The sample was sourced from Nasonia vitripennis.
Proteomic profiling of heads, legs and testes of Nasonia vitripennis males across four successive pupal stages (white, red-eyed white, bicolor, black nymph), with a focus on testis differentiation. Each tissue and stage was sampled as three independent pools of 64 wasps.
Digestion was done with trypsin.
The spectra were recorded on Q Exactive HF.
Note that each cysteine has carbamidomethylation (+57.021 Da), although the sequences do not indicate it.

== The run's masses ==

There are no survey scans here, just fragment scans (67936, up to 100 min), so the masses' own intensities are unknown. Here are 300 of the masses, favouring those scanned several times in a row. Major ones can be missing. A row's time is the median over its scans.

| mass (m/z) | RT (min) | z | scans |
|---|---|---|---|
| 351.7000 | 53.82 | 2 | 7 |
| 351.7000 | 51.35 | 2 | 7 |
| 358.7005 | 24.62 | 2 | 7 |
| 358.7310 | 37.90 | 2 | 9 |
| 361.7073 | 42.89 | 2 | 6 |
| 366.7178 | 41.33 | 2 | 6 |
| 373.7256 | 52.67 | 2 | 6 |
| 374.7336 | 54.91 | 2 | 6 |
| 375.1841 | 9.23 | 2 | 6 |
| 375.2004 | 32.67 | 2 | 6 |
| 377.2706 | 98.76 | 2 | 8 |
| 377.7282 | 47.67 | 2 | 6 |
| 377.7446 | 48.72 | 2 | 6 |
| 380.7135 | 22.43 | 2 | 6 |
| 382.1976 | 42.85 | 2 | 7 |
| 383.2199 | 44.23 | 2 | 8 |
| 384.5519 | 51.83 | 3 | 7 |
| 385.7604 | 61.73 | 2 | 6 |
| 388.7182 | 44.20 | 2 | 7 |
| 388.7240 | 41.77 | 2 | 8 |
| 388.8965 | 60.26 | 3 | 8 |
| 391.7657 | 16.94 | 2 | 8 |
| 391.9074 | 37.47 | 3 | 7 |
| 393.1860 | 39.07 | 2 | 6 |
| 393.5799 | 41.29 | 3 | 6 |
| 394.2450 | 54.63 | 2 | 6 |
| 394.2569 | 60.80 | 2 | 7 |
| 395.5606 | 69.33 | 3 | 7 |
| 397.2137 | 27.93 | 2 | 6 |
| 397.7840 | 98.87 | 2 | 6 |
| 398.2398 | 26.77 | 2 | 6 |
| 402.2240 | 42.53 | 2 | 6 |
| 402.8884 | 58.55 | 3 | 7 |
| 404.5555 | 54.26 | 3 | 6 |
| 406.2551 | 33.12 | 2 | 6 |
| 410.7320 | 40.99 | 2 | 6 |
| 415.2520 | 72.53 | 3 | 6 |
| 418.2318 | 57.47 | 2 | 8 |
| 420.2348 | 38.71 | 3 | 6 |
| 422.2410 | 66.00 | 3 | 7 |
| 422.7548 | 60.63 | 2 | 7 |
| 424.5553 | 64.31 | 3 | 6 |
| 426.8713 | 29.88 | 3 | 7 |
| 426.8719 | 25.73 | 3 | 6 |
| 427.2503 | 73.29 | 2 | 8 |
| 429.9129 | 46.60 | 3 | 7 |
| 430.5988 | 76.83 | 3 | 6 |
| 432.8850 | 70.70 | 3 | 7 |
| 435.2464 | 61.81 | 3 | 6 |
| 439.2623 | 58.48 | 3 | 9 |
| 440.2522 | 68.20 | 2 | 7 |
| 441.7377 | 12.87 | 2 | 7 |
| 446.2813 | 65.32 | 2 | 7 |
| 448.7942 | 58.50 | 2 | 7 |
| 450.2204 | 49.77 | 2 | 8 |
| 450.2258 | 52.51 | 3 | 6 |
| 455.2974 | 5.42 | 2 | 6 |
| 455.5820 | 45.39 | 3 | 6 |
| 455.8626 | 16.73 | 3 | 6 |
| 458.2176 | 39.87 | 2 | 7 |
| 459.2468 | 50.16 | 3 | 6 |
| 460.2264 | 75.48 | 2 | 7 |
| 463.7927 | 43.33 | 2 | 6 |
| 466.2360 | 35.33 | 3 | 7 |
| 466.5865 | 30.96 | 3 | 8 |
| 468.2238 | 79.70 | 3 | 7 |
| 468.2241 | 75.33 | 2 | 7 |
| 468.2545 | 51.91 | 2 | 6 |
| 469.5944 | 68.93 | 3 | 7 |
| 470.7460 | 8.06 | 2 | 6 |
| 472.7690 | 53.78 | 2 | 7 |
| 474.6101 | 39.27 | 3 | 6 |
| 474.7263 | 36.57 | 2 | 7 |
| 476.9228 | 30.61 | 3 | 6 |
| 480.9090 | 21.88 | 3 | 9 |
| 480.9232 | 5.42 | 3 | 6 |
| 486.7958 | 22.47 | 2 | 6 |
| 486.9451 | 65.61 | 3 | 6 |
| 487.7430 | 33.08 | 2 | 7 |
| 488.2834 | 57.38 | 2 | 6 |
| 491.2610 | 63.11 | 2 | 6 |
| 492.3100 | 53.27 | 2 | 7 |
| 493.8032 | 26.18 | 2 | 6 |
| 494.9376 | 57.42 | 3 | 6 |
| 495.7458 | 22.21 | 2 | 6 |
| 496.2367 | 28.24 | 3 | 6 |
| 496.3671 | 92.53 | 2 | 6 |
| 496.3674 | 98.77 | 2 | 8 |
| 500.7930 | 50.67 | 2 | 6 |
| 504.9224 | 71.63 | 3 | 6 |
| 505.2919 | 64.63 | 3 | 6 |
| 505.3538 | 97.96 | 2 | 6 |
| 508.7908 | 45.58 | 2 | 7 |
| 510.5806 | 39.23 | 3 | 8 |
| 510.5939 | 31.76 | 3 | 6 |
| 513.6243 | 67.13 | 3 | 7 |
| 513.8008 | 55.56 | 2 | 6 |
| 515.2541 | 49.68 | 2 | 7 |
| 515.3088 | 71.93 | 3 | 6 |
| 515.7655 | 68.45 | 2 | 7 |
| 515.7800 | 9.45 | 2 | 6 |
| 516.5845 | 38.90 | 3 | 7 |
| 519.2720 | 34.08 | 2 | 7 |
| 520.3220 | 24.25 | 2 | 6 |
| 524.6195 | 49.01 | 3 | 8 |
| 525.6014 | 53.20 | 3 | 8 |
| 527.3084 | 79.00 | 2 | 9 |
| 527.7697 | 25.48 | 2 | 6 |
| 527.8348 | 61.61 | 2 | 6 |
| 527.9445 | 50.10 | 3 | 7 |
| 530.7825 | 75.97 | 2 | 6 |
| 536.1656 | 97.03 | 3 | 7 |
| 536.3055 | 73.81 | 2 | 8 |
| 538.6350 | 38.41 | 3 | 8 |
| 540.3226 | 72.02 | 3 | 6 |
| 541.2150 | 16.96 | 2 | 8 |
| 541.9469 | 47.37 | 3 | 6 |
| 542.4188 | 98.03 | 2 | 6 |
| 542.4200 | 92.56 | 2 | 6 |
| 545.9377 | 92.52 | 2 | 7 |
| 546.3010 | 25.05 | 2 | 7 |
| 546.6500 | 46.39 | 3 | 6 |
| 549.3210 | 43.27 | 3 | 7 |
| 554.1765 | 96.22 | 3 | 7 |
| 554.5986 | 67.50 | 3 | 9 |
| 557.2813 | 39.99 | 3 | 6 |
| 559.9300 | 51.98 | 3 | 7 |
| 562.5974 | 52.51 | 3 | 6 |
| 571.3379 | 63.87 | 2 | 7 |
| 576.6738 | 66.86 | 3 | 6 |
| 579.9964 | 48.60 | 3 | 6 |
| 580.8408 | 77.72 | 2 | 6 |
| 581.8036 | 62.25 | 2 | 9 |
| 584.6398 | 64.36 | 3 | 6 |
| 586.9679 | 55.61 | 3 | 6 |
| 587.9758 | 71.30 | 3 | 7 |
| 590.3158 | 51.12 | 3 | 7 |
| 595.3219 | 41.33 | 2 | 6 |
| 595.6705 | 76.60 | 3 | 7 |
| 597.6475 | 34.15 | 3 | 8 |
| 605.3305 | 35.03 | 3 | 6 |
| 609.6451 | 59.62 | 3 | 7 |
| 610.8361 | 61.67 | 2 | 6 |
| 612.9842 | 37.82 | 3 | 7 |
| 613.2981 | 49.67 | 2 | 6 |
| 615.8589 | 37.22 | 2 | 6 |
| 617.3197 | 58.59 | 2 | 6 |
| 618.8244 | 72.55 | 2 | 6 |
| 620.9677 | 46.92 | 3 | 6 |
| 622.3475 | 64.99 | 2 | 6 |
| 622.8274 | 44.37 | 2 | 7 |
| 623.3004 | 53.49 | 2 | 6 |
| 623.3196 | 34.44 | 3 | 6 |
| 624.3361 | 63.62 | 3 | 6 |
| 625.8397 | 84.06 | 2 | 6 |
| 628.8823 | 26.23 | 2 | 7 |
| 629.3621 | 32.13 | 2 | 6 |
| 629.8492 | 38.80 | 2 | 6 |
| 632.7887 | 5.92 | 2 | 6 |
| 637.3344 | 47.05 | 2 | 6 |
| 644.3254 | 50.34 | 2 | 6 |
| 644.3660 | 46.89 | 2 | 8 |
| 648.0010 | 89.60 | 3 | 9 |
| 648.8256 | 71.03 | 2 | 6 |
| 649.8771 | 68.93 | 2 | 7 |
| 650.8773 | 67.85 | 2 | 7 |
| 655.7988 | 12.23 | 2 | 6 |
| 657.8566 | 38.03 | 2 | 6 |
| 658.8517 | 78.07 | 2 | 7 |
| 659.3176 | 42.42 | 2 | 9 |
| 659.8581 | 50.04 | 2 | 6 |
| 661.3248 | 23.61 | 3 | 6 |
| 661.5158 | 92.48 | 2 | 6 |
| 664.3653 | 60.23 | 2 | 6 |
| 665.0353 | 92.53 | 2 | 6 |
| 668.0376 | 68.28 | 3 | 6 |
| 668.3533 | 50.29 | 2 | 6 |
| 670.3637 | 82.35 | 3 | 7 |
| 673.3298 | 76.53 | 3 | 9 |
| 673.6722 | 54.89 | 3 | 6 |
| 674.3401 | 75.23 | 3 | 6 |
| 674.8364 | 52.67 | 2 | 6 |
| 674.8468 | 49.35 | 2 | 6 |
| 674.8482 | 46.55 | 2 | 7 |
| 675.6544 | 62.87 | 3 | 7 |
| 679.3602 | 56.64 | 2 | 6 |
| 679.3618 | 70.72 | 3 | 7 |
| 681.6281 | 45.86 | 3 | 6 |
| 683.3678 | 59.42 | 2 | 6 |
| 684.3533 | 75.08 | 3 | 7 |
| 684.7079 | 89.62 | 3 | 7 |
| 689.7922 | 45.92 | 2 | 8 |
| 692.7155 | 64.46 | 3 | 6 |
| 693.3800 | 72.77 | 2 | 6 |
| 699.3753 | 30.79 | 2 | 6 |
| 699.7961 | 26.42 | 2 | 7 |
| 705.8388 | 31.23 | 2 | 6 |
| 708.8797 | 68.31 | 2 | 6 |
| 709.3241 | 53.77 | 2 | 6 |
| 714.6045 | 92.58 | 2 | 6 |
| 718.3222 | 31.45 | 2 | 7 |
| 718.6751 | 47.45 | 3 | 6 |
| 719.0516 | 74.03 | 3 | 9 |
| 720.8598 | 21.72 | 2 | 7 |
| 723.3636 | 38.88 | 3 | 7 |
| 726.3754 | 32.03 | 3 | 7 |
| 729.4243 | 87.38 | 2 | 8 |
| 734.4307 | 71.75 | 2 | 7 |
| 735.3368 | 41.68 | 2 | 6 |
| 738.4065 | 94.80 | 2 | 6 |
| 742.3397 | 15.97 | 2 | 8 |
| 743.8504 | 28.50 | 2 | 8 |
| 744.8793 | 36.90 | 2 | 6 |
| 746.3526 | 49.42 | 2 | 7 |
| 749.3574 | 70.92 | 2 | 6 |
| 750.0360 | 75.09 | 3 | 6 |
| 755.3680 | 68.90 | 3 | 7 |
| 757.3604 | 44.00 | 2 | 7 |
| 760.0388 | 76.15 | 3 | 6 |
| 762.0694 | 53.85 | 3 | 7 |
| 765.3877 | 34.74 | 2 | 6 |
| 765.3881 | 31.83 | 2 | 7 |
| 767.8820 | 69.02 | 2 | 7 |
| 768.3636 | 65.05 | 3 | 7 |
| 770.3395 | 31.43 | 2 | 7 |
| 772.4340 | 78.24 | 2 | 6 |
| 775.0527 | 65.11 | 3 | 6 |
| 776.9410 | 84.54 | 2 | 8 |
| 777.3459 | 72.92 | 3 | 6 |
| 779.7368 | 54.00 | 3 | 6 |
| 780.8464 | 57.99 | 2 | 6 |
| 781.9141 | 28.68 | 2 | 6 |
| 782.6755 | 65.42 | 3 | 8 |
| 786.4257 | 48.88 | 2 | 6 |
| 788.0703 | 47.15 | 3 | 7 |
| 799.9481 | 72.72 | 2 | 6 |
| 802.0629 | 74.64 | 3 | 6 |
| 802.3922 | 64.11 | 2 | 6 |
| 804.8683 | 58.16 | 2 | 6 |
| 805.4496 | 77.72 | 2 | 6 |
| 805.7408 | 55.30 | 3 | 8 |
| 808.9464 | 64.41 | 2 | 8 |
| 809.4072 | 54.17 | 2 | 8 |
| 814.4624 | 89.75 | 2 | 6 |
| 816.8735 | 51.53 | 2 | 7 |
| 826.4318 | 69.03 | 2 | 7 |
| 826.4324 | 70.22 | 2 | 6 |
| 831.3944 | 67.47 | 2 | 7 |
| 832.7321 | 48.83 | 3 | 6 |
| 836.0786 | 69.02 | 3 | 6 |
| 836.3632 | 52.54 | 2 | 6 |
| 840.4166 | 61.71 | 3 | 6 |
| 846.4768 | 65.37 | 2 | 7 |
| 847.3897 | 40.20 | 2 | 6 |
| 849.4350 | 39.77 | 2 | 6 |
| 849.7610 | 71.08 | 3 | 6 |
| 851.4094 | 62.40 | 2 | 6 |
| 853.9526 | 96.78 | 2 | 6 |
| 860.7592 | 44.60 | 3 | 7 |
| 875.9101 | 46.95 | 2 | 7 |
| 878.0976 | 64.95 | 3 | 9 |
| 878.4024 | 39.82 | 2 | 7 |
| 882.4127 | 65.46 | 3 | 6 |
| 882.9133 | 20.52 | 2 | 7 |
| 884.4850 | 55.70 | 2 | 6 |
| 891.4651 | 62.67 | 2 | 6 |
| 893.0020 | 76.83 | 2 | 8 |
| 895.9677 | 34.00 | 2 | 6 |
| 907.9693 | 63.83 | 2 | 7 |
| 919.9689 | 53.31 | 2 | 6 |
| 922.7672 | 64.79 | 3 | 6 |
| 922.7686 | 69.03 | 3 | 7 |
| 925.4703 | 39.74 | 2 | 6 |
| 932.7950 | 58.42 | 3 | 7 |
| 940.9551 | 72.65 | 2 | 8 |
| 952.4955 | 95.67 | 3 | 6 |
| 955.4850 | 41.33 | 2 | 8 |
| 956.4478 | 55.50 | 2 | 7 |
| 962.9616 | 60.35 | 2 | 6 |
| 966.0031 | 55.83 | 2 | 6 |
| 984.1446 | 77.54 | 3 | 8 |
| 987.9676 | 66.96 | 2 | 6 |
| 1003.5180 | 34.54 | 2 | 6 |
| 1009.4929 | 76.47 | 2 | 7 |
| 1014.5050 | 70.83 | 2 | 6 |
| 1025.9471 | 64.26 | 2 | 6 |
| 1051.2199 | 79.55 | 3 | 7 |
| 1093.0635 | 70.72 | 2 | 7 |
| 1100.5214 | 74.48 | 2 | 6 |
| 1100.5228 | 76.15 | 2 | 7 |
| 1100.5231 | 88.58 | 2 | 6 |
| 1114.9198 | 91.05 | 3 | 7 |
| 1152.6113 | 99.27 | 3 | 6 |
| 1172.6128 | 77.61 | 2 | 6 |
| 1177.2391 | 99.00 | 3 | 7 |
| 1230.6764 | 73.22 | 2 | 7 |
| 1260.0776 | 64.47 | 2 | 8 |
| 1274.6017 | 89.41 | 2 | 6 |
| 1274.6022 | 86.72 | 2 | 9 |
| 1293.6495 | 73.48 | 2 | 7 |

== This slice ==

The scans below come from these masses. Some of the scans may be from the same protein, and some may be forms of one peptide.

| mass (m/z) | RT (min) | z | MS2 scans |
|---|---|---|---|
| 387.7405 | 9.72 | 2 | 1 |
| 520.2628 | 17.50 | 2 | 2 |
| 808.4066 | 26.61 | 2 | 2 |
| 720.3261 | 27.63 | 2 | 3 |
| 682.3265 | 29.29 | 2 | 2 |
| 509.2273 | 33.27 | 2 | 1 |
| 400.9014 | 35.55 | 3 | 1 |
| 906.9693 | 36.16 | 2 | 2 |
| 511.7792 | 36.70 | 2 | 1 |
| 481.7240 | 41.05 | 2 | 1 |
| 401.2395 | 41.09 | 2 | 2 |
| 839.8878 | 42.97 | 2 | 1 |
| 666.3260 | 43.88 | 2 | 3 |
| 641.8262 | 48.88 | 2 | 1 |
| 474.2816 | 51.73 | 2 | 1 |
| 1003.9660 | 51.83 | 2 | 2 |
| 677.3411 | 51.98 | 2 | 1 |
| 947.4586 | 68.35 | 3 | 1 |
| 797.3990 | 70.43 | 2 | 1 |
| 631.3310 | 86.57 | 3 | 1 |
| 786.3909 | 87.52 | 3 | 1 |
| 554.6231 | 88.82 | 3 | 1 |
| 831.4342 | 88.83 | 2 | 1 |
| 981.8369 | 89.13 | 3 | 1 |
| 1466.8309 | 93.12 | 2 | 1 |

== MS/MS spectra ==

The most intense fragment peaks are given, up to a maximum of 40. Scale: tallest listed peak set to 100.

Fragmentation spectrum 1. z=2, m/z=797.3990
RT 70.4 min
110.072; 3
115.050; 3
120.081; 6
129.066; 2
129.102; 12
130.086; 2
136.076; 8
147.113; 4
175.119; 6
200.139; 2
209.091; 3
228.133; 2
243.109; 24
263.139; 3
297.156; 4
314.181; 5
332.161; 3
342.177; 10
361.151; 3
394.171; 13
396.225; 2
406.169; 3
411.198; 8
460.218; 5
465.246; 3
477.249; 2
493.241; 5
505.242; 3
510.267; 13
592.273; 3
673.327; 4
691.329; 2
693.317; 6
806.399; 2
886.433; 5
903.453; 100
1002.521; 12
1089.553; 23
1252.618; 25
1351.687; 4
Match: GGQVYSVPLGGMCLR [very high]
Protein: proteasome endopeptidase complex (100120560, A0A7M7LLJ9)
Peak assignments: 115.050 [b2], 136.076 [immonium Y], 175.119 [y1], 200.139 [internal QV-CO], 228.133 [internal QV], 243.109 [b3], 263.139 [internal VY], 314.181 [a4], 342.177 [b4], 477.249 [a5], 505.242 [b5], 592.273 [b6], 673.327 [b7-H2O], 693.317 [y6], 806.399 [y7], 886.433 [y8-NH3], 903.453 [y8], 1002.521 [y9], 1089.553 [y10], 1252.618 [y11], 1351.687 [y12]

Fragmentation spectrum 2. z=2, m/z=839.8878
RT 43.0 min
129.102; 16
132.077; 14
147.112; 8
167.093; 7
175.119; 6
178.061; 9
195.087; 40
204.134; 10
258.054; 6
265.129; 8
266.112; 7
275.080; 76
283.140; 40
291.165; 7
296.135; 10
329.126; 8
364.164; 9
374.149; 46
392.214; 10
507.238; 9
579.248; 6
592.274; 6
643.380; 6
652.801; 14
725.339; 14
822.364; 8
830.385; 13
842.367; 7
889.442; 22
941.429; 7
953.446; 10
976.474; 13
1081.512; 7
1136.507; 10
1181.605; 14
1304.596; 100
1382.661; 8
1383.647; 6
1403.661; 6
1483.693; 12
Match: GHTDSVQDIAFDTSGK selected as M+1 [very high]
Protein: Lissencephaly-1 homolog (100113798, A0A7M7QWW2)
Peak assignments: 129.102 [y1-H2O], 147.112 [y1], 167.093 [a2], 195.087 [b2], 204.134 [y2], 291.165 [y3], 296.135 [b3], 392.214 [y4], 507.238 [y5], 579.248 [b6-H2O], 725.339 [y7], 830.385 [p-H2O++], 1081.512 [y10], 1483.693 [y14]

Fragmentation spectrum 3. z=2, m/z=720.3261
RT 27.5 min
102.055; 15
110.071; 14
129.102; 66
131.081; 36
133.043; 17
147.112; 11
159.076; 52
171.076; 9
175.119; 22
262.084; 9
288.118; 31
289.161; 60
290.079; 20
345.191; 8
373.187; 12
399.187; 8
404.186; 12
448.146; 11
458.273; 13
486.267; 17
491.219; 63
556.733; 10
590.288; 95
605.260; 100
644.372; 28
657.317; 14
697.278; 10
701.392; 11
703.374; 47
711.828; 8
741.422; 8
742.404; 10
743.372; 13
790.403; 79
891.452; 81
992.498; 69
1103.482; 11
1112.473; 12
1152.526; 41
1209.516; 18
Match: SAECTTSIVSDNR [very high]
Protein: Proteasomal ubiquitin receptor ADRM1 homolog (A0A7M7QEB7)
Peak assignments: 102.055 [immonium E], 131.081 [a2], 133.043 [immonium C(cam)], 159.076 [b2], 175.119 [y1], 262.084 [internal CT], 288.118 [b3], 289.161 [y2], 290.079 [internal EC], 404.186 [y3], 448.146 [b4], 491.219 [y4], 590.288 [y5], 703.374 [y6], 790.403 [y7], 891.452 [y8], 992.498 [y9], 1152.526 [y10]

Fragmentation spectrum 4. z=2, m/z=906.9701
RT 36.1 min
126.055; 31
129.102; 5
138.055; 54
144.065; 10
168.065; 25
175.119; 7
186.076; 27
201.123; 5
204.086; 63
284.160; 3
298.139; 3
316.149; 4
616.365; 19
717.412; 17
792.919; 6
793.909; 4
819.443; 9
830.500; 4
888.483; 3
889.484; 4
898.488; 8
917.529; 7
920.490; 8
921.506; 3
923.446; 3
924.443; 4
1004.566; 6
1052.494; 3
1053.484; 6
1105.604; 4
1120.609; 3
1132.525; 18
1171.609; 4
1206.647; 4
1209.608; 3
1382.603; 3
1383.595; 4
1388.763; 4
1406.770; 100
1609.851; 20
Match: ISTTSSITPVTTAK with O-linked sugar of composition HexNAc2 (+406.159 Da) (unlocalised) [high]
Protein: Proteasomal ubiquitin receptor ADRM1 homolog (A0A7M7QEB7)
Peak assignments: 129.102 [y1-H2O], 138.055 [HexNAc fragment oxonium], 144.065 [HexNAc fragment oxonium], 168.065 [HexNAc-2H2O oxonium], 186.076 [HexNAc-H2O oxonium], 201.123 [b2], 204.086 [HexNAc oxonium], 284.160 [b3-H2O], 616.365 [y6], 717.412 [y7], 830.500 [y8], 888.483 [b9], 917.529 [y9], 1004.566 [y10], 1105.604 [y11], 1171.609 [b12-H2O], 1206.647 [y12], 1406.770 [Y0], 1609.851 [Y1]

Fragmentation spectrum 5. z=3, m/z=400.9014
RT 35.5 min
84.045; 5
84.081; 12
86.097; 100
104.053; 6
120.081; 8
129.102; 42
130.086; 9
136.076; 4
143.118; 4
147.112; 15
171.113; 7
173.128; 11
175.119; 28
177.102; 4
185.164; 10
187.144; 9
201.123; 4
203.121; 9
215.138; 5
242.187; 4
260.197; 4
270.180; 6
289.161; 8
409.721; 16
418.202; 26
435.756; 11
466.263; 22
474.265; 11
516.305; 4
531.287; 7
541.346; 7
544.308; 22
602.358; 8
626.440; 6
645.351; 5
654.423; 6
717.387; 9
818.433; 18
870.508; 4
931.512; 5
Match: LGVITDKGIER [very high]
Protein: proteasome endopeptidase complex (100120560, A0A7M7LLJ9)
Peak assignments: 84.045 [immonium E-H2O], 84.081 [immonium K-NH3], 86.097 [immonium L/I], 143.118 [a2], 171.113 [b2], 175.119 [y1], 187.144 [internal IT-CO], 215.138 [internal IT], 242.187 [a3], 270.180 [b3], 409.721 [y7++], 466.263 [y8++], 474.265 [y4], 544.308 [y10++], 602.358 [y5], 717.387 [y6], 818.433 [y7], 931.512 [y8]

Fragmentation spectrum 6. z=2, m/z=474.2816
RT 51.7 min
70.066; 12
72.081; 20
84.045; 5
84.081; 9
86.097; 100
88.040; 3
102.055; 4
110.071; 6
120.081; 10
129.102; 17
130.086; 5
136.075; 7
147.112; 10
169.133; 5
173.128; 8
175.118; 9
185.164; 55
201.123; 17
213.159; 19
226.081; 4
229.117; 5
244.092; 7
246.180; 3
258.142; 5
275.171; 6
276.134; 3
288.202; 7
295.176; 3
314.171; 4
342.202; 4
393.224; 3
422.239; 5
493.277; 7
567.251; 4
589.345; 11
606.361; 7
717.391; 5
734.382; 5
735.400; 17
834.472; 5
Match: IVELAFQK [very high]
Protein: EF-hand domain-containing protein (100116214, A0A7M7T7J1)
Peak assignments: 72.081 [immonium V], 84.045 [immonium E-H2O], 84.081 [immonium K-NH3], 86.097 [immonium L/I], 102.055 [immonium E], 120.081 [immonium F], 129.102 [y1-H2O], 130.086 [y1-NH3], 147.112 [y1], 185.164 [a2], 201.123 [internal VE-CO], 213.159 [b2], 229.117 [internal VE], 258.142 [y2-NH3], 275.171 [y2], 276.134 [internal FQ], 314.171 [internal ELA], 342.202 [b3], 422.239 [y3], 493.277 [y4], 606.361 [y5], 717.391 [y6-H2O], 735.400 [y6], 834.472 [y7]

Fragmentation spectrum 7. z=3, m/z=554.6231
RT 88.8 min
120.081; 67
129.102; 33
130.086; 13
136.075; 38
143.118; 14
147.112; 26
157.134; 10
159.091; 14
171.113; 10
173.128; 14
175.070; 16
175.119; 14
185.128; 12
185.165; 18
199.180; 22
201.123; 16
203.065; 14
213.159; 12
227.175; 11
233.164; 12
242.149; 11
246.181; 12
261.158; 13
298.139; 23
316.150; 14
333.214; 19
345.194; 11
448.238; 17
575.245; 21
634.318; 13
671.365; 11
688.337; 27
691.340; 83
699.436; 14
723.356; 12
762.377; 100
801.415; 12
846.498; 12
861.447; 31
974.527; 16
Match: DSLMAGILVAGWDSVK [very high]
Protein: proteasome endopeptidase complex (100120560, A0A7M7LLJ9)
Peak assignments: 129.102 [y1-H2O], 130.086 [y1-NH3], 143.118 [internal GI-CO], 147.112 [y1], 159.091 [immonium W], 171.113 [internal GI], 173.128 [internal SL-CO], 175.070 [a2], 185.165 [internal LV-CO], 199.180 [internal IL-CO], 201.123 [internal SL], 203.065 [b2], 213.159 [internal LV], 227.175 [internal IL], 242.149 [internal AGI], 246.181 [y2], 298.139 [b3-H2O], 316.150 [b3], 333.214 [y3], 448.238 [y4], 575.245 [b6], 634.318 [y5], 688.337 [b7], 691.340 [y6], 762.377 [y7], 801.415 [b8], 861.447 [y8], 974.527 [y9]

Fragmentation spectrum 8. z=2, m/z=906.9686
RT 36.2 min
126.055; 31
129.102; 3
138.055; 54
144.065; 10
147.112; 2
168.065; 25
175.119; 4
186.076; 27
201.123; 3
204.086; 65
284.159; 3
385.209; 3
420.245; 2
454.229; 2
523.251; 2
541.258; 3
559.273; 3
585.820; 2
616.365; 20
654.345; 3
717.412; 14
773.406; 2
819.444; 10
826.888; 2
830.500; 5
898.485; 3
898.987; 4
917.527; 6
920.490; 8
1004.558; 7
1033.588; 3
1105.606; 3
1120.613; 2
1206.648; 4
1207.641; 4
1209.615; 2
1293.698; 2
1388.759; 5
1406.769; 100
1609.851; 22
Match: ISTTSSITPVTTAK, carrying O-linked sugar of composition HexNAc2 (+406.159 Da) at an undetermined site [high]
Protein: Proteasomal ubiquitin receptor ADRM1 homolog (A0A7M7QEB7)
Peak assignments: 129.102 [y1-H2O], 138.055 [HexNAc fragment oxonium], 144.065 [HexNAc fragment oxonium], 147.112 [y1], 168.065 [HexNAc-2H2O oxonium], 186.076 [HexNAc-H2O oxonium], 201.123 [b2], 204.086 [HexNAc oxonium], 284.159 [b3-H2O], 385.209 [b4-H2O], 420.245 [y4], 559.273 [b6-H2O], 616.365 [y6], 717.412 [y7], 773.406 [b8-H2O], 830.500 [y8], 917.527 [y9], 1004.558 [y10], 1105.606 [y11], 1206.648 [y12], 1207.641 [y12 M+1], 1406.769 [Y0], 1609.851 [Y1]

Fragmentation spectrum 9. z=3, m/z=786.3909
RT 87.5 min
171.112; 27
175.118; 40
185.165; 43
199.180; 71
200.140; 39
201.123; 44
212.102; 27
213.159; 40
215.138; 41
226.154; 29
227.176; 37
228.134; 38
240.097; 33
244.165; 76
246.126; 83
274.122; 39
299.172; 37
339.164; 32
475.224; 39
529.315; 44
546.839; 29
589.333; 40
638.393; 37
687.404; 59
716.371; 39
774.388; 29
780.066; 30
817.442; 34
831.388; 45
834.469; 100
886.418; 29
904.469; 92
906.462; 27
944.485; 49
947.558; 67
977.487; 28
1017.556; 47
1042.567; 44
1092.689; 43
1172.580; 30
Match: EQVETALDYTCVLFGQEILK selected as M+1 [low]
Protein: Transaldolase (100115508, A0A7M7H4K4), if the peptide is right
Peak assignments: 240.097 [b2-H2O], 339.164 [b3-H2O], 687.404 [y6], 780.066 [p-H2O+++], 817.442 [y7-NH3], 834.469 [y7], 886.418 [b8], 947.558 [y8]

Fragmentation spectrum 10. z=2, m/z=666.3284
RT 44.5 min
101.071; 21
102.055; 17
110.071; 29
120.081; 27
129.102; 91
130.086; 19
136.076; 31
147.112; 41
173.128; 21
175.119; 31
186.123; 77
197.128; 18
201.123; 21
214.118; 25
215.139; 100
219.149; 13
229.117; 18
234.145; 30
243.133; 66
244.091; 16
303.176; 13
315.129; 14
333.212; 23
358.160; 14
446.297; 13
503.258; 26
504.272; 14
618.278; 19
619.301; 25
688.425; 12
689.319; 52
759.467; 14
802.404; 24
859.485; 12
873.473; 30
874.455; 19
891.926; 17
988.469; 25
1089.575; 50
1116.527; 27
Match: ELENNIDLESR [moderate]
Protein: ELYS-like domain-containing protein (A0A7M7R2Z4), if the peptide is right
Peak assignments: 102.055 [a1], 175.119 [y1], 215.139 [a2], 243.133 [b2], 358.160 [internal DLE], 504.272 [y4], 619.301 [y5]

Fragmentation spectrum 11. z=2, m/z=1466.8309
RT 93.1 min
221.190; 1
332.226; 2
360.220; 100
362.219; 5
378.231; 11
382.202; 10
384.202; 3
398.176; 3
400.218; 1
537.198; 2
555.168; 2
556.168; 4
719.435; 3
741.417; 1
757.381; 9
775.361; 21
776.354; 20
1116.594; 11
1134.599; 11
Match: unidentified

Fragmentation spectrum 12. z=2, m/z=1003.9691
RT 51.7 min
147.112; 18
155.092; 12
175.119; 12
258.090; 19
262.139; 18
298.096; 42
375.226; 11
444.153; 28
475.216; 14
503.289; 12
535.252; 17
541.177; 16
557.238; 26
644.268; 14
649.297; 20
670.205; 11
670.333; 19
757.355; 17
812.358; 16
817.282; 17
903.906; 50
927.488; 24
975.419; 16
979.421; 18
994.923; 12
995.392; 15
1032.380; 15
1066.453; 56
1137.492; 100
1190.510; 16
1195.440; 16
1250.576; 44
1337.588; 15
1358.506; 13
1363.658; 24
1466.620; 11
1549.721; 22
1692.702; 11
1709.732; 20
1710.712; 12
Match: ISPCGELIASCSNDQTVR [very high]
Protein: Lissencephaly-1 homolog (100113798, A0A7M7QWW2)
Peak assignments: 175.119 [y1], 258.090 [internal PC], 444.153 [internal PCGE], 503.289 [y4], 557.238 [internal PCGEL], 644.268 [b6], 757.355 [b7], 903.906 [y16++], 979.421 [y8], 1066.453 [y9], 1137.492 [y10], 1250.576 [y11], 1363.658 [y12], 1549.721 [y14]

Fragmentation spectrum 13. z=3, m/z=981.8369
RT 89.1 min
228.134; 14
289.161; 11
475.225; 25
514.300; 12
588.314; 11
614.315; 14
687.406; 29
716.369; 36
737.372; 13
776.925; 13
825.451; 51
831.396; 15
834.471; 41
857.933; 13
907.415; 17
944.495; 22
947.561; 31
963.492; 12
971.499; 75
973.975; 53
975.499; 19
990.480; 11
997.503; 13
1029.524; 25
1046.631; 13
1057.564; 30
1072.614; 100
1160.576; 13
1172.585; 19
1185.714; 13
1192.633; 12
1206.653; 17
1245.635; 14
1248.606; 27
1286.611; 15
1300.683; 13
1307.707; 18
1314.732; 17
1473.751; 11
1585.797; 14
Match: TGSTLKEQVETALDYTCVLFGQEILK [high]
Protein: Transaldolase (100115508, A0A7M7H4K4)
Peak assignments: 614.315 [b12-H2O++], 687.406 [y6], 737.372 [b14++], 834.471 [y7], 944.495 [b9], 947.561 [y8], 990.480 [b18-NH3++], 1046.631 [y9], 1206.653 [y10], 1245.635 [b12], 1307.707 [y11], 1473.751 [b14], 1585.797 [y13]

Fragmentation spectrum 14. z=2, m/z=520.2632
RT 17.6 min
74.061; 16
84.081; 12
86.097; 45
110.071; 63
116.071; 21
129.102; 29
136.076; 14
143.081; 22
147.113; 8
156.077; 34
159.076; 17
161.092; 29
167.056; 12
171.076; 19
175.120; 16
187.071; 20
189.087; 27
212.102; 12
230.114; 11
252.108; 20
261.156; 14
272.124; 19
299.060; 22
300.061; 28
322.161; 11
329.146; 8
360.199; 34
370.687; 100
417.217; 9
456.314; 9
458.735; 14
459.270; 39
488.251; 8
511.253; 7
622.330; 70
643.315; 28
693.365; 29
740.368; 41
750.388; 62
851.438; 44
Match: STTGAYVANR [very high]
Protein: proteasome endopeptidase complex (100120560, A0A7M7LLJ9)
Peak assignments: 74.061 [immonium T], 136.076 [immonium Y], 159.076 [internal TG], 161.092 [a2], 171.076 [b2-H2O], 175.120 [y1], 189.087 [b2], 212.102 [internal TGA-H2O], 230.114 [internal TGA], 272.124 [b3-H2O], 329.146 [b4-H2O], 360.199 [y3], 417.217 [y8-H2O++], 459.270 [y4], 511.253 [p-H2O++], 622.330 [y5], 693.365 [y6], 750.388 [y7], 851.438 [y8]

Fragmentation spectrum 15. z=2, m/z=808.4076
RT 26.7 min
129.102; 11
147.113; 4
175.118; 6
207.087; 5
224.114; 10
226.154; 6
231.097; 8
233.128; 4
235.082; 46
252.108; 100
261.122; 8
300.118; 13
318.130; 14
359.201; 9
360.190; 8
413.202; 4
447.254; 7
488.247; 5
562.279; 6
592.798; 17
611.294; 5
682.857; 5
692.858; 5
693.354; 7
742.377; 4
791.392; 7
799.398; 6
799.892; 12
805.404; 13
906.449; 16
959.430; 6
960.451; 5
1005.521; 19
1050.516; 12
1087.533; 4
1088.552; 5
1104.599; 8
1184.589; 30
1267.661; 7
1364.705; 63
Match: NHPYVVTGSVDQTAK [very high]
Protein: Lissencephaly-1 homolog (100113798, A0A7M7QWW2)
Peak assignments: 129.102 [y1-H2O], 147.113 [y1], 224.114 [a2], 233.128 [internal PY-CO], 235.082 [b2-NH3], 252.108 [b2], 261.122 [internal PY], 360.190 [internal PYV], 447.254 [y4], 562.279 [y5], 611.294 [b5], 682.857 [y13++], 742.377 [y14-H2O++], 799.398 [p-H2O++], 799.892 [p-NH3++], 805.404 [y8], 906.449 [y9], 1005.521 [y10], 1104.599 [y11], 1267.661 [y12], 1364.705 [y13]
Probable co-eluting peptide: TESLPKENVEEPSR, charge 2, m/z 807.90; its peaks: 175.118 [y1], 231.097 [b2], 318.130 [b3], 359.201 [y3], 488.247 [y4], 1087.533 [y9], 1184.589 [y10]

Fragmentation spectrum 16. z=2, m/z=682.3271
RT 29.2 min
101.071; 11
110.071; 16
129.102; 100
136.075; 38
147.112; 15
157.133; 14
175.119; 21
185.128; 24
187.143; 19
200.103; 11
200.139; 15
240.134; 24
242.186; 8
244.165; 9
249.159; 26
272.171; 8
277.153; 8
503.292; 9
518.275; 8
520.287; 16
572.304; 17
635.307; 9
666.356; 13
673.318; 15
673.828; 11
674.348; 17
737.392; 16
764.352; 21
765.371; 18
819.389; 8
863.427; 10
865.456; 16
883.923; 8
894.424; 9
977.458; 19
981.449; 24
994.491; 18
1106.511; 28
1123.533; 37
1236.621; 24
Match: EKENVEDTFPR [very high]
Protein: Translation initiation factor IF-2, mitochondrial (100115504, A0A7M7LIV7)
Peak assignments: 175.119 [y1], 240.134 [b2-H2O], 272.171 [y2], 520.287 [y4], 635.307 [y5], 673.318 [p-H2O++], 764.352 [y6], 863.427 [y7], 977.458 [y8], 1106.511 [y9]

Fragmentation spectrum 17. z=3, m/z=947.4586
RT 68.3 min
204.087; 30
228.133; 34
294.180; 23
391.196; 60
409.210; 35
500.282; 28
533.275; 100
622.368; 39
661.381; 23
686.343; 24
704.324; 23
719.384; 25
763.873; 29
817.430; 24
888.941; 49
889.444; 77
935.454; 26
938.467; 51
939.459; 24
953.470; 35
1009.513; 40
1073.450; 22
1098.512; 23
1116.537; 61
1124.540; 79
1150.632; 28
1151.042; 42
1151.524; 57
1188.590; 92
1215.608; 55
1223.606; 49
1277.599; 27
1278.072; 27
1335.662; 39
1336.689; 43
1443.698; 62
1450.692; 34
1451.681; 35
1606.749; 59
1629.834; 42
Match: QPISIGGSGSSYVYGYVDANYKPGMTK selected as M+1 [high]
Protein: proteasome endopeptidase complex (100120560, A0A7M7LLJ9)
Peak assignments: 228.133 [internal IGG], 409.210 [b4-NH3], 533.275 [y5], 661.381 [y6], 938.467 [y8], 953.470 [b11-H2O], 1009.513 [y9], 1116.537 [b12-H2O], 1124.540 [y10], 1151.042 [y22++], 1215.608 [b13-H2O], 1223.606 [y11], 1443.698 [y13], 1606.749 [y14]

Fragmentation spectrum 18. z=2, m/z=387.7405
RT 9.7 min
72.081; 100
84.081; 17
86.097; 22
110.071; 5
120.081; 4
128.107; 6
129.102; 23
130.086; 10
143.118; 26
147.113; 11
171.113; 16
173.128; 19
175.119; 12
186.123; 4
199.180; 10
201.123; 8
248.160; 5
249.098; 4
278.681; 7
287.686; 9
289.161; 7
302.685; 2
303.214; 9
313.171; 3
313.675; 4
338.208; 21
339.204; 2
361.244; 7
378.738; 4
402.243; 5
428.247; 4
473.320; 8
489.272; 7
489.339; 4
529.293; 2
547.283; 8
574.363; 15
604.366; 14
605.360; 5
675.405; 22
Match: VADKLTK [high]
Protein: proteasome endopeptidase complex (100120560, A0A7M7LLJ9)
Peak assignments: 72.081 [immonium V], 84.081 [immonium K-NH3], 86.097 [immonium L/I], 129.102 [y1-H2O], 130.086 [y1-NH3], 143.118 [a2], 147.113 [y1], 171.113 [b2], 248.160 [y2], 302.685 [y5++], 338.208 [y6++], 361.244 [y3], 378.738 [p-H2O++], 428.247 [internal ADKL], 489.339 [y4], 604.366 [y5], 675.405 [y6]

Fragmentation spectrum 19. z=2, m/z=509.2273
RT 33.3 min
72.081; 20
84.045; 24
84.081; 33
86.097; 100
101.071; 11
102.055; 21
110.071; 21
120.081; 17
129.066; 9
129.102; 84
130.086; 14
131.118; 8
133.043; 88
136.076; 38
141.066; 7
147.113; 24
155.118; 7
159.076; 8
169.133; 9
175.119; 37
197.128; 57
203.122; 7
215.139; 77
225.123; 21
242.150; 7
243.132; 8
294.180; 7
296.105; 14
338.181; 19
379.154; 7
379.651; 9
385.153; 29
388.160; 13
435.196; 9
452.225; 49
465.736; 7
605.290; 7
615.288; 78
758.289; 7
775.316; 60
Match: ELCYNYR [very high]
Protein: proteasome endopeptidase complex (100120560, A0A7M7LLJ9)
Peak assignments: 84.045 [immonium E-H2O], 86.097 [immonium L/I], 102.055 [a1], 133.043 [immonium C(cam)], 136.076 [immonium Y], 175.119 [y1], 215.139 [a2], 225.123 [b2-H2O], 243.132 [b2], 338.181 [y2], 379.651 [y5-NH3++], 385.153 [b3-H2O], 388.160 [y5++], 435.196 [y3-NH3], 452.225 [y3], 615.288 [y4], 758.289 [y5-NH3], 775.316 [y5]

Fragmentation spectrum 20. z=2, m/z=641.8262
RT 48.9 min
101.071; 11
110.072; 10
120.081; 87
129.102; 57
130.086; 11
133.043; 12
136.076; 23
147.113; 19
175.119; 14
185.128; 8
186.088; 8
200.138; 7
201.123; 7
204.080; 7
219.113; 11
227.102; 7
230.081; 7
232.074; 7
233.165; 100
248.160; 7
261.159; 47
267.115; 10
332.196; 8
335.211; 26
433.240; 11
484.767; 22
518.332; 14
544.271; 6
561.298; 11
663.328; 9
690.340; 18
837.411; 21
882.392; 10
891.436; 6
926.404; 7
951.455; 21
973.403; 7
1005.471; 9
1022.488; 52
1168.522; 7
Match: FLANFEQNATK [very high]
Protein: EF-hand domain-containing protein (100116214, A0A7M7T7J1)
Peak assignments: 101.071 [immonium Q], 120.081 [immonium F], 129.102 [y1-H2O], 130.086 [y1-NH3], 147.113 [y1], 185.128 [internal LA], 186.088 [internal AN], 233.165 [a2], 248.160 [y2], 261.159 [b2], 332.196 [b3], 433.240 [y4], 544.271 [y5-NH3], 561.298 [y5], 690.340 [y6], 837.411 [y7], 951.455 [y8], 1005.471 [y9-NH3], 1022.488 [y9]

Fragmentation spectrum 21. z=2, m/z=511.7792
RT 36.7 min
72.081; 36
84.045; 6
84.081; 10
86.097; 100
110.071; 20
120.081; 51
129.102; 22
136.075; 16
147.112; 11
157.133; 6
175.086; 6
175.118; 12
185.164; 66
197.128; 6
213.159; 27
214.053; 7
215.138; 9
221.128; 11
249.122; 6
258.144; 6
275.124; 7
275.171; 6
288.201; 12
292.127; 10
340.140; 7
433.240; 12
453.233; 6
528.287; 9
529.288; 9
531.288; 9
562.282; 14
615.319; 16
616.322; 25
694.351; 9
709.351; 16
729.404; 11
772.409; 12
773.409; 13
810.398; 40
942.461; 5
Match: VLTFESAQK [very high]
Protein: Transaldolase (100115508, A0A7M7H4K4)
Peak assignments: 72.081 [immonium V], 84.045 [immonium E-H2O], 84.081 [immonium K-NH3], 86.097 [immonium L/I], 120.081 [immonium F], 129.102 [y1-H2O], 147.112 [y1], 185.164 [a2], 197.128 [internal LT-H2O], 213.159 [b2], 215.138 [internal LT], 221.128 [internal TF-CO], 249.122 [internal TF], 258.144 [y2-NH3], 275.171 [y2], 433.240 [y4], 562.282 [y5], 709.351 [y6], 810.398 [y7]

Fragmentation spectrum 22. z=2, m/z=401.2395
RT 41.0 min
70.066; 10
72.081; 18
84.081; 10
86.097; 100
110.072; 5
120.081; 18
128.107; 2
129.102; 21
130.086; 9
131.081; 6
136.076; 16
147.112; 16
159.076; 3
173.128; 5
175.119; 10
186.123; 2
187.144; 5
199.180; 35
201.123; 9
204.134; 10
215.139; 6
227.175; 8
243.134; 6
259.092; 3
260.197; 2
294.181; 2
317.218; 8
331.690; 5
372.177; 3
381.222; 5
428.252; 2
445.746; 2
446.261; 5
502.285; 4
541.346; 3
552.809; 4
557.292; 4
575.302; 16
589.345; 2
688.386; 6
Match: LLEELGK [high]
Protein: Transaldolase (100115508, A0A7M7H4K4)
Peak assignments: 84.081 [immonium K-NH3], 86.097 [immonium L/I], 129.102 [y1-H2O], 130.086 [y1-NH3], 147.112 [y1], 186.123 [y2-H2O], 199.180 [a2], 204.134 [y2], 215.139 [internal LE-CO], 227.175 [b2], 243.134 [internal LE], 259.092 [internal EE], 317.218 [y3], 372.177 [internal LEE], 428.252 [y4-H2O], 446.261 [y4], 557.292 [y5-H2O], 575.302 [y5], 688.386 [y6]

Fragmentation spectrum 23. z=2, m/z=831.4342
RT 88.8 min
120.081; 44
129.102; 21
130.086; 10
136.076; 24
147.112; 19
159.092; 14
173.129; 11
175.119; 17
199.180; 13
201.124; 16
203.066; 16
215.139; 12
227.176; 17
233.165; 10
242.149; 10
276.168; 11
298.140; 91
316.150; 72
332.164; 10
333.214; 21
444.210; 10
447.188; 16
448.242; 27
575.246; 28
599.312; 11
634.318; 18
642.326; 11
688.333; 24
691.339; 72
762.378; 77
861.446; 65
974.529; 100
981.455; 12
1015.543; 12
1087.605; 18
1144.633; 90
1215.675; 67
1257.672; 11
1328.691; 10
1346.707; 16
Same neutral mass as scan 7, at another charge and at about the same time. The peaks in common include that scan's y1, y3, y4, y5, y6, y7, y8 and y9.
Match: DSLMAGILVAGWDSVK [very high]
Protein: proteasome endopeptidase complex (100120560, A0A7M7LLJ9)
Peak assignments: 129.102 [y1-H2O], 130.086 [y1-NH3], 147.112 [y1], 159.092 [immonium W], 173.129 [internal SL-CO], 199.180 [internal IL-CO], 201.124 [internal SL], 203.066 [b2], 227.176 [internal IL], 242.149 [internal AGI], 298.140 [b3-H2O], 316.150 [b3], 332.164 [internal SLM], 333.214 [y3], 447.188 [b4], 448.242 [y4], 575.246 [b6], 634.318 [y5], 688.333 [b7], 691.339 [y6], 762.378 [y7], 861.446 [y8], 974.529 [y9], 1087.605 [y10], 1144.633 [y11], 1215.675 [y12], 1328.691 [y13-H2O], 1346.707 [y13]

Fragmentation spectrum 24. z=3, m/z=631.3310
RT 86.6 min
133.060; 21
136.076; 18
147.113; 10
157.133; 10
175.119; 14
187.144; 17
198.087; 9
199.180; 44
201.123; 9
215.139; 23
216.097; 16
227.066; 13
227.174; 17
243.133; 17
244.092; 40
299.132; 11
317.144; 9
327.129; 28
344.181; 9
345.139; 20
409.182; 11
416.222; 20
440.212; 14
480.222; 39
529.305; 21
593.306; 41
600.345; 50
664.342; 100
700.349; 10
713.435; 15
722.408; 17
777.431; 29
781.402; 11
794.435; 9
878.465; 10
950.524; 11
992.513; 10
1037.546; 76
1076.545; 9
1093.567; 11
Match: DQTIELVTNTLALAM(+15.99)SR [very high]
Protein: proteasome endopeptidase complex (100120560, A0A7M7LLJ9)
Peak assignments: 175.119 [y1], 187.144 [internal TI-CO], 201.123 [internal VT], 215.139 [internal TI], 216.097 [a2], 227.066 [b2-NH3], 243.133 [internal IE], 244.092 [b2], 317.144 [a3], 327.129 [b3-H2O], 344.181 [internal TIE], 345.139 [b3], 409.182 [y3], 416.222 [y4-CH4SO], 440.212 [b4-H2O], 480.222 [y4], 529.305 [y5-CH4SO], 593.306 [y5], 600.345 [y6-CH4SO], 664.342 [y6], 700.349 [b6], 777.431 [y7], 781.402 [b7-H2O], 878.465 [y8], 992.513 [y9], 1076.545 [y10-NH3], 1093.567 [y10]

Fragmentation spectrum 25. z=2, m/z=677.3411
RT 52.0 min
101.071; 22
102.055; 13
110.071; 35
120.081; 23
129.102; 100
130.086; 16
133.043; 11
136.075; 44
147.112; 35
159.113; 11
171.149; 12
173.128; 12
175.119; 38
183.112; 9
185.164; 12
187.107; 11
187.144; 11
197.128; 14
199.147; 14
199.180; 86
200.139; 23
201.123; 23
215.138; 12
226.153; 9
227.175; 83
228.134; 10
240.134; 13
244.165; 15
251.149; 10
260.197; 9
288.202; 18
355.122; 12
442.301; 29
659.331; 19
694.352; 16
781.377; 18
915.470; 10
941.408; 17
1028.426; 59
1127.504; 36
Match: LLVSCSSDMTIK [very high]
Protein: Lissencephaly-1 homolog (100113798, A0A7M7QWW2)
Peak assignments: 129.102 [y1-H2O], 130.086 [y1-NH3], 133.043 [immonium C(cam)], 147.112 [y1], 199.180 [a2], 227.175 [b2], 260.197 [y2], 694.352 [y6], 781.377 [y7], 941.408 [y8], 1028.426 [y9], 1127.504 [y10]

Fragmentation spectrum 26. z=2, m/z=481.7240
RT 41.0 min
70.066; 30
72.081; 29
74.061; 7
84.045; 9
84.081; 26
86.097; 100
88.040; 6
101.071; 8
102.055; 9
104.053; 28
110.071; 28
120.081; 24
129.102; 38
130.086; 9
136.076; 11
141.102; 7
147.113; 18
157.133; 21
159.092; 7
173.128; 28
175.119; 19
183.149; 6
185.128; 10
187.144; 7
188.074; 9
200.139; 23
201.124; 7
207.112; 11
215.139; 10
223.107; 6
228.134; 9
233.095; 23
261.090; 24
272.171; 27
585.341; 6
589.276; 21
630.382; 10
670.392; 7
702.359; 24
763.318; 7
Match: MELGMEPR [very high]
Protein: proteasome endopeptidase complex (100120560, A0A7M7LLJ9)
Peak assignments: 70.066 [immonium P], 84.045 [immonium E-H2O], 86.097 [immonium L/I], 102.055 [immonium E], 104.053 [immonium M], 175.119 [y1], 233.095 [a2], 261.090 [b2], 272.171 [y2], 589.276 [y5], 702.359 [y6]

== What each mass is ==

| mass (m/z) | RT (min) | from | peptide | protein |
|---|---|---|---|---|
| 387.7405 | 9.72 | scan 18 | VADKLTK | proteasome endopeptidase complex (A0A7M7LLJ9) |
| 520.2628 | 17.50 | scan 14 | STTGAYVANR | proteasome endopeptidase complex (A0A7M7LLJ9) |
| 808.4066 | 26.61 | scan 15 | NHPYVVTGSVDQTAK | Lissencephaly-1 homolog (A0A7M7QWW2) |
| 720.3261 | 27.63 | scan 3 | SAECTTSIVSDNR | Proteasomal ubiquitin receptor ADRM1 homolog (A0A7M7QEB7) |
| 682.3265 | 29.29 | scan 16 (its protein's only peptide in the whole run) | EKENVEDTFPR | Translation initiation factor IF-2, mitochondrial (A0A7M7LIV7) (rests on one peptide) |
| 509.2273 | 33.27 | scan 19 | ELCYNYR | proteasome endopeptidase complex (A0A7M7LLJ9) |
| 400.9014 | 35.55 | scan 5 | LGVITDKGIER | proteasome endopeptidase complex (A0A7M7LLJ9) |
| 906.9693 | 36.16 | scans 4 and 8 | ISTTSSITPVTTAK and O-linked sugar of composition HexNAc2 (+406.159 Da), position not fixed by the fragments | Proteasomal ubiquitin receptor ADRM1 homolog (A0A7M7QEB7) |
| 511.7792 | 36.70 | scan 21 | VLTFESAQK | Transaldolase (A0A7M7H4K4) |
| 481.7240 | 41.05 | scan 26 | MELGMEPR | proteasome endopeptidase complex (A0A7M7LLJ9) |
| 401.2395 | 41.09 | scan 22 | LLEELGK | Transaldolase (A0A7M7H4K4) |
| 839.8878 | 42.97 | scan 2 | GHTDSVQDIAFDTSGK selected as M+1 | Lissencephaly-1 homolog (A0A7M7QWW2) |
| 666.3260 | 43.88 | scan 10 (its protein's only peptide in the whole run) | ELENNIDLESR (uncertain) | ELYS-like domain-containing protein (A0A7M7R2Z4), if the peptide is right (rests on one peptide) |
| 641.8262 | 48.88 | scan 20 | FLANFEQNATK | EF-hand domain-containing protein (A0A7M7T7J1) |
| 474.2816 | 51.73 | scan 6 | IVELAFQK | EF-hand domain-containing protein (A0A7M7T7J1) |
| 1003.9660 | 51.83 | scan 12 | ISPCGELIASCSNDQTVR | Lissencephaly-1 homolog (A0A7M7QWW2) |
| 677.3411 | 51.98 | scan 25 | LLVSCSSDMTIK | Lissencephaly-1 homolog (A0A7M7QWW2) |
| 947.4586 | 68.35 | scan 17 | QPISIGGSGSSYVYGYVDANYKPGMTK selected as M+1 | proteasome endopeptidase complex (A0A7M7LLJ9) |
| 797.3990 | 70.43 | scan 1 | GGQVYSVPLGGMCLR | proteasome endopeptidase complex (A0A7M7LLJ9) |
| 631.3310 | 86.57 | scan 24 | DQTIELVTNTLALAM(+15.99)SR | proteasome endopeptidase complex (A0A7M7LLJ9) |
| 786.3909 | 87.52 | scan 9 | EQVETALDYTCVLFGQEILK selected as M+1 (uncertain) | Transaldolase (A0A7M7H4K4), if the peptide is right |
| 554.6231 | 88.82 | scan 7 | DSLMAGILVAGWDSVK | proteasome endopeptidase complex (A0A7M7LLJ9) |
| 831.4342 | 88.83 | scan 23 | DSLMAGILVAGWDSVK | proteasome endopeptidase complex (A0A7M7LLJ9) |
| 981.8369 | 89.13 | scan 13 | TGSTLKEQVETALDYTCVLFGQEILK | Transaldolase (A0A7M7H4K4) |
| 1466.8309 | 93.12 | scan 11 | unknown | - |

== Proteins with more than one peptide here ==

- Scans 1, 5, 7, 14, 17, 18, 19, 23, 24 and 26: 9 peptides of proteasome endopeptidase complex (100120560, A0A7M7LLJ9). These scans cover residues 51-67, 99-106, 116-197 and 207-217 of its 231 residues.
- Scans 2, 12, 15 and 25: 4 peptides of Lissencephaly-1 homolog (100113798, A0A7M7QWW2). These scans cover residues 148-175, 243-260 and 391-405 of its 410 residues.
- Scans 3, 4 and 8: 2 peptides of Proteasomal ubiquitin receptor ADRM1 homolog (A0A7M7QEB7). These scans cover residues 186-199 and 238-250 of its 425 residues.
- Scans 6 and 20: 2 peptides of EF-hand domain-containing protein (100116214, A0A7M7T7J1). These scans cover residues 161-168 and 208-218 of its 254 residues.
- Scans 13, 21 and 22: 3 peptides of Transaldolase (100115508, A0A7M7H4K4). These scans cover residues 72-97, 287-293 and 301-309 of its 360 residues. Scan 9 may belong here too.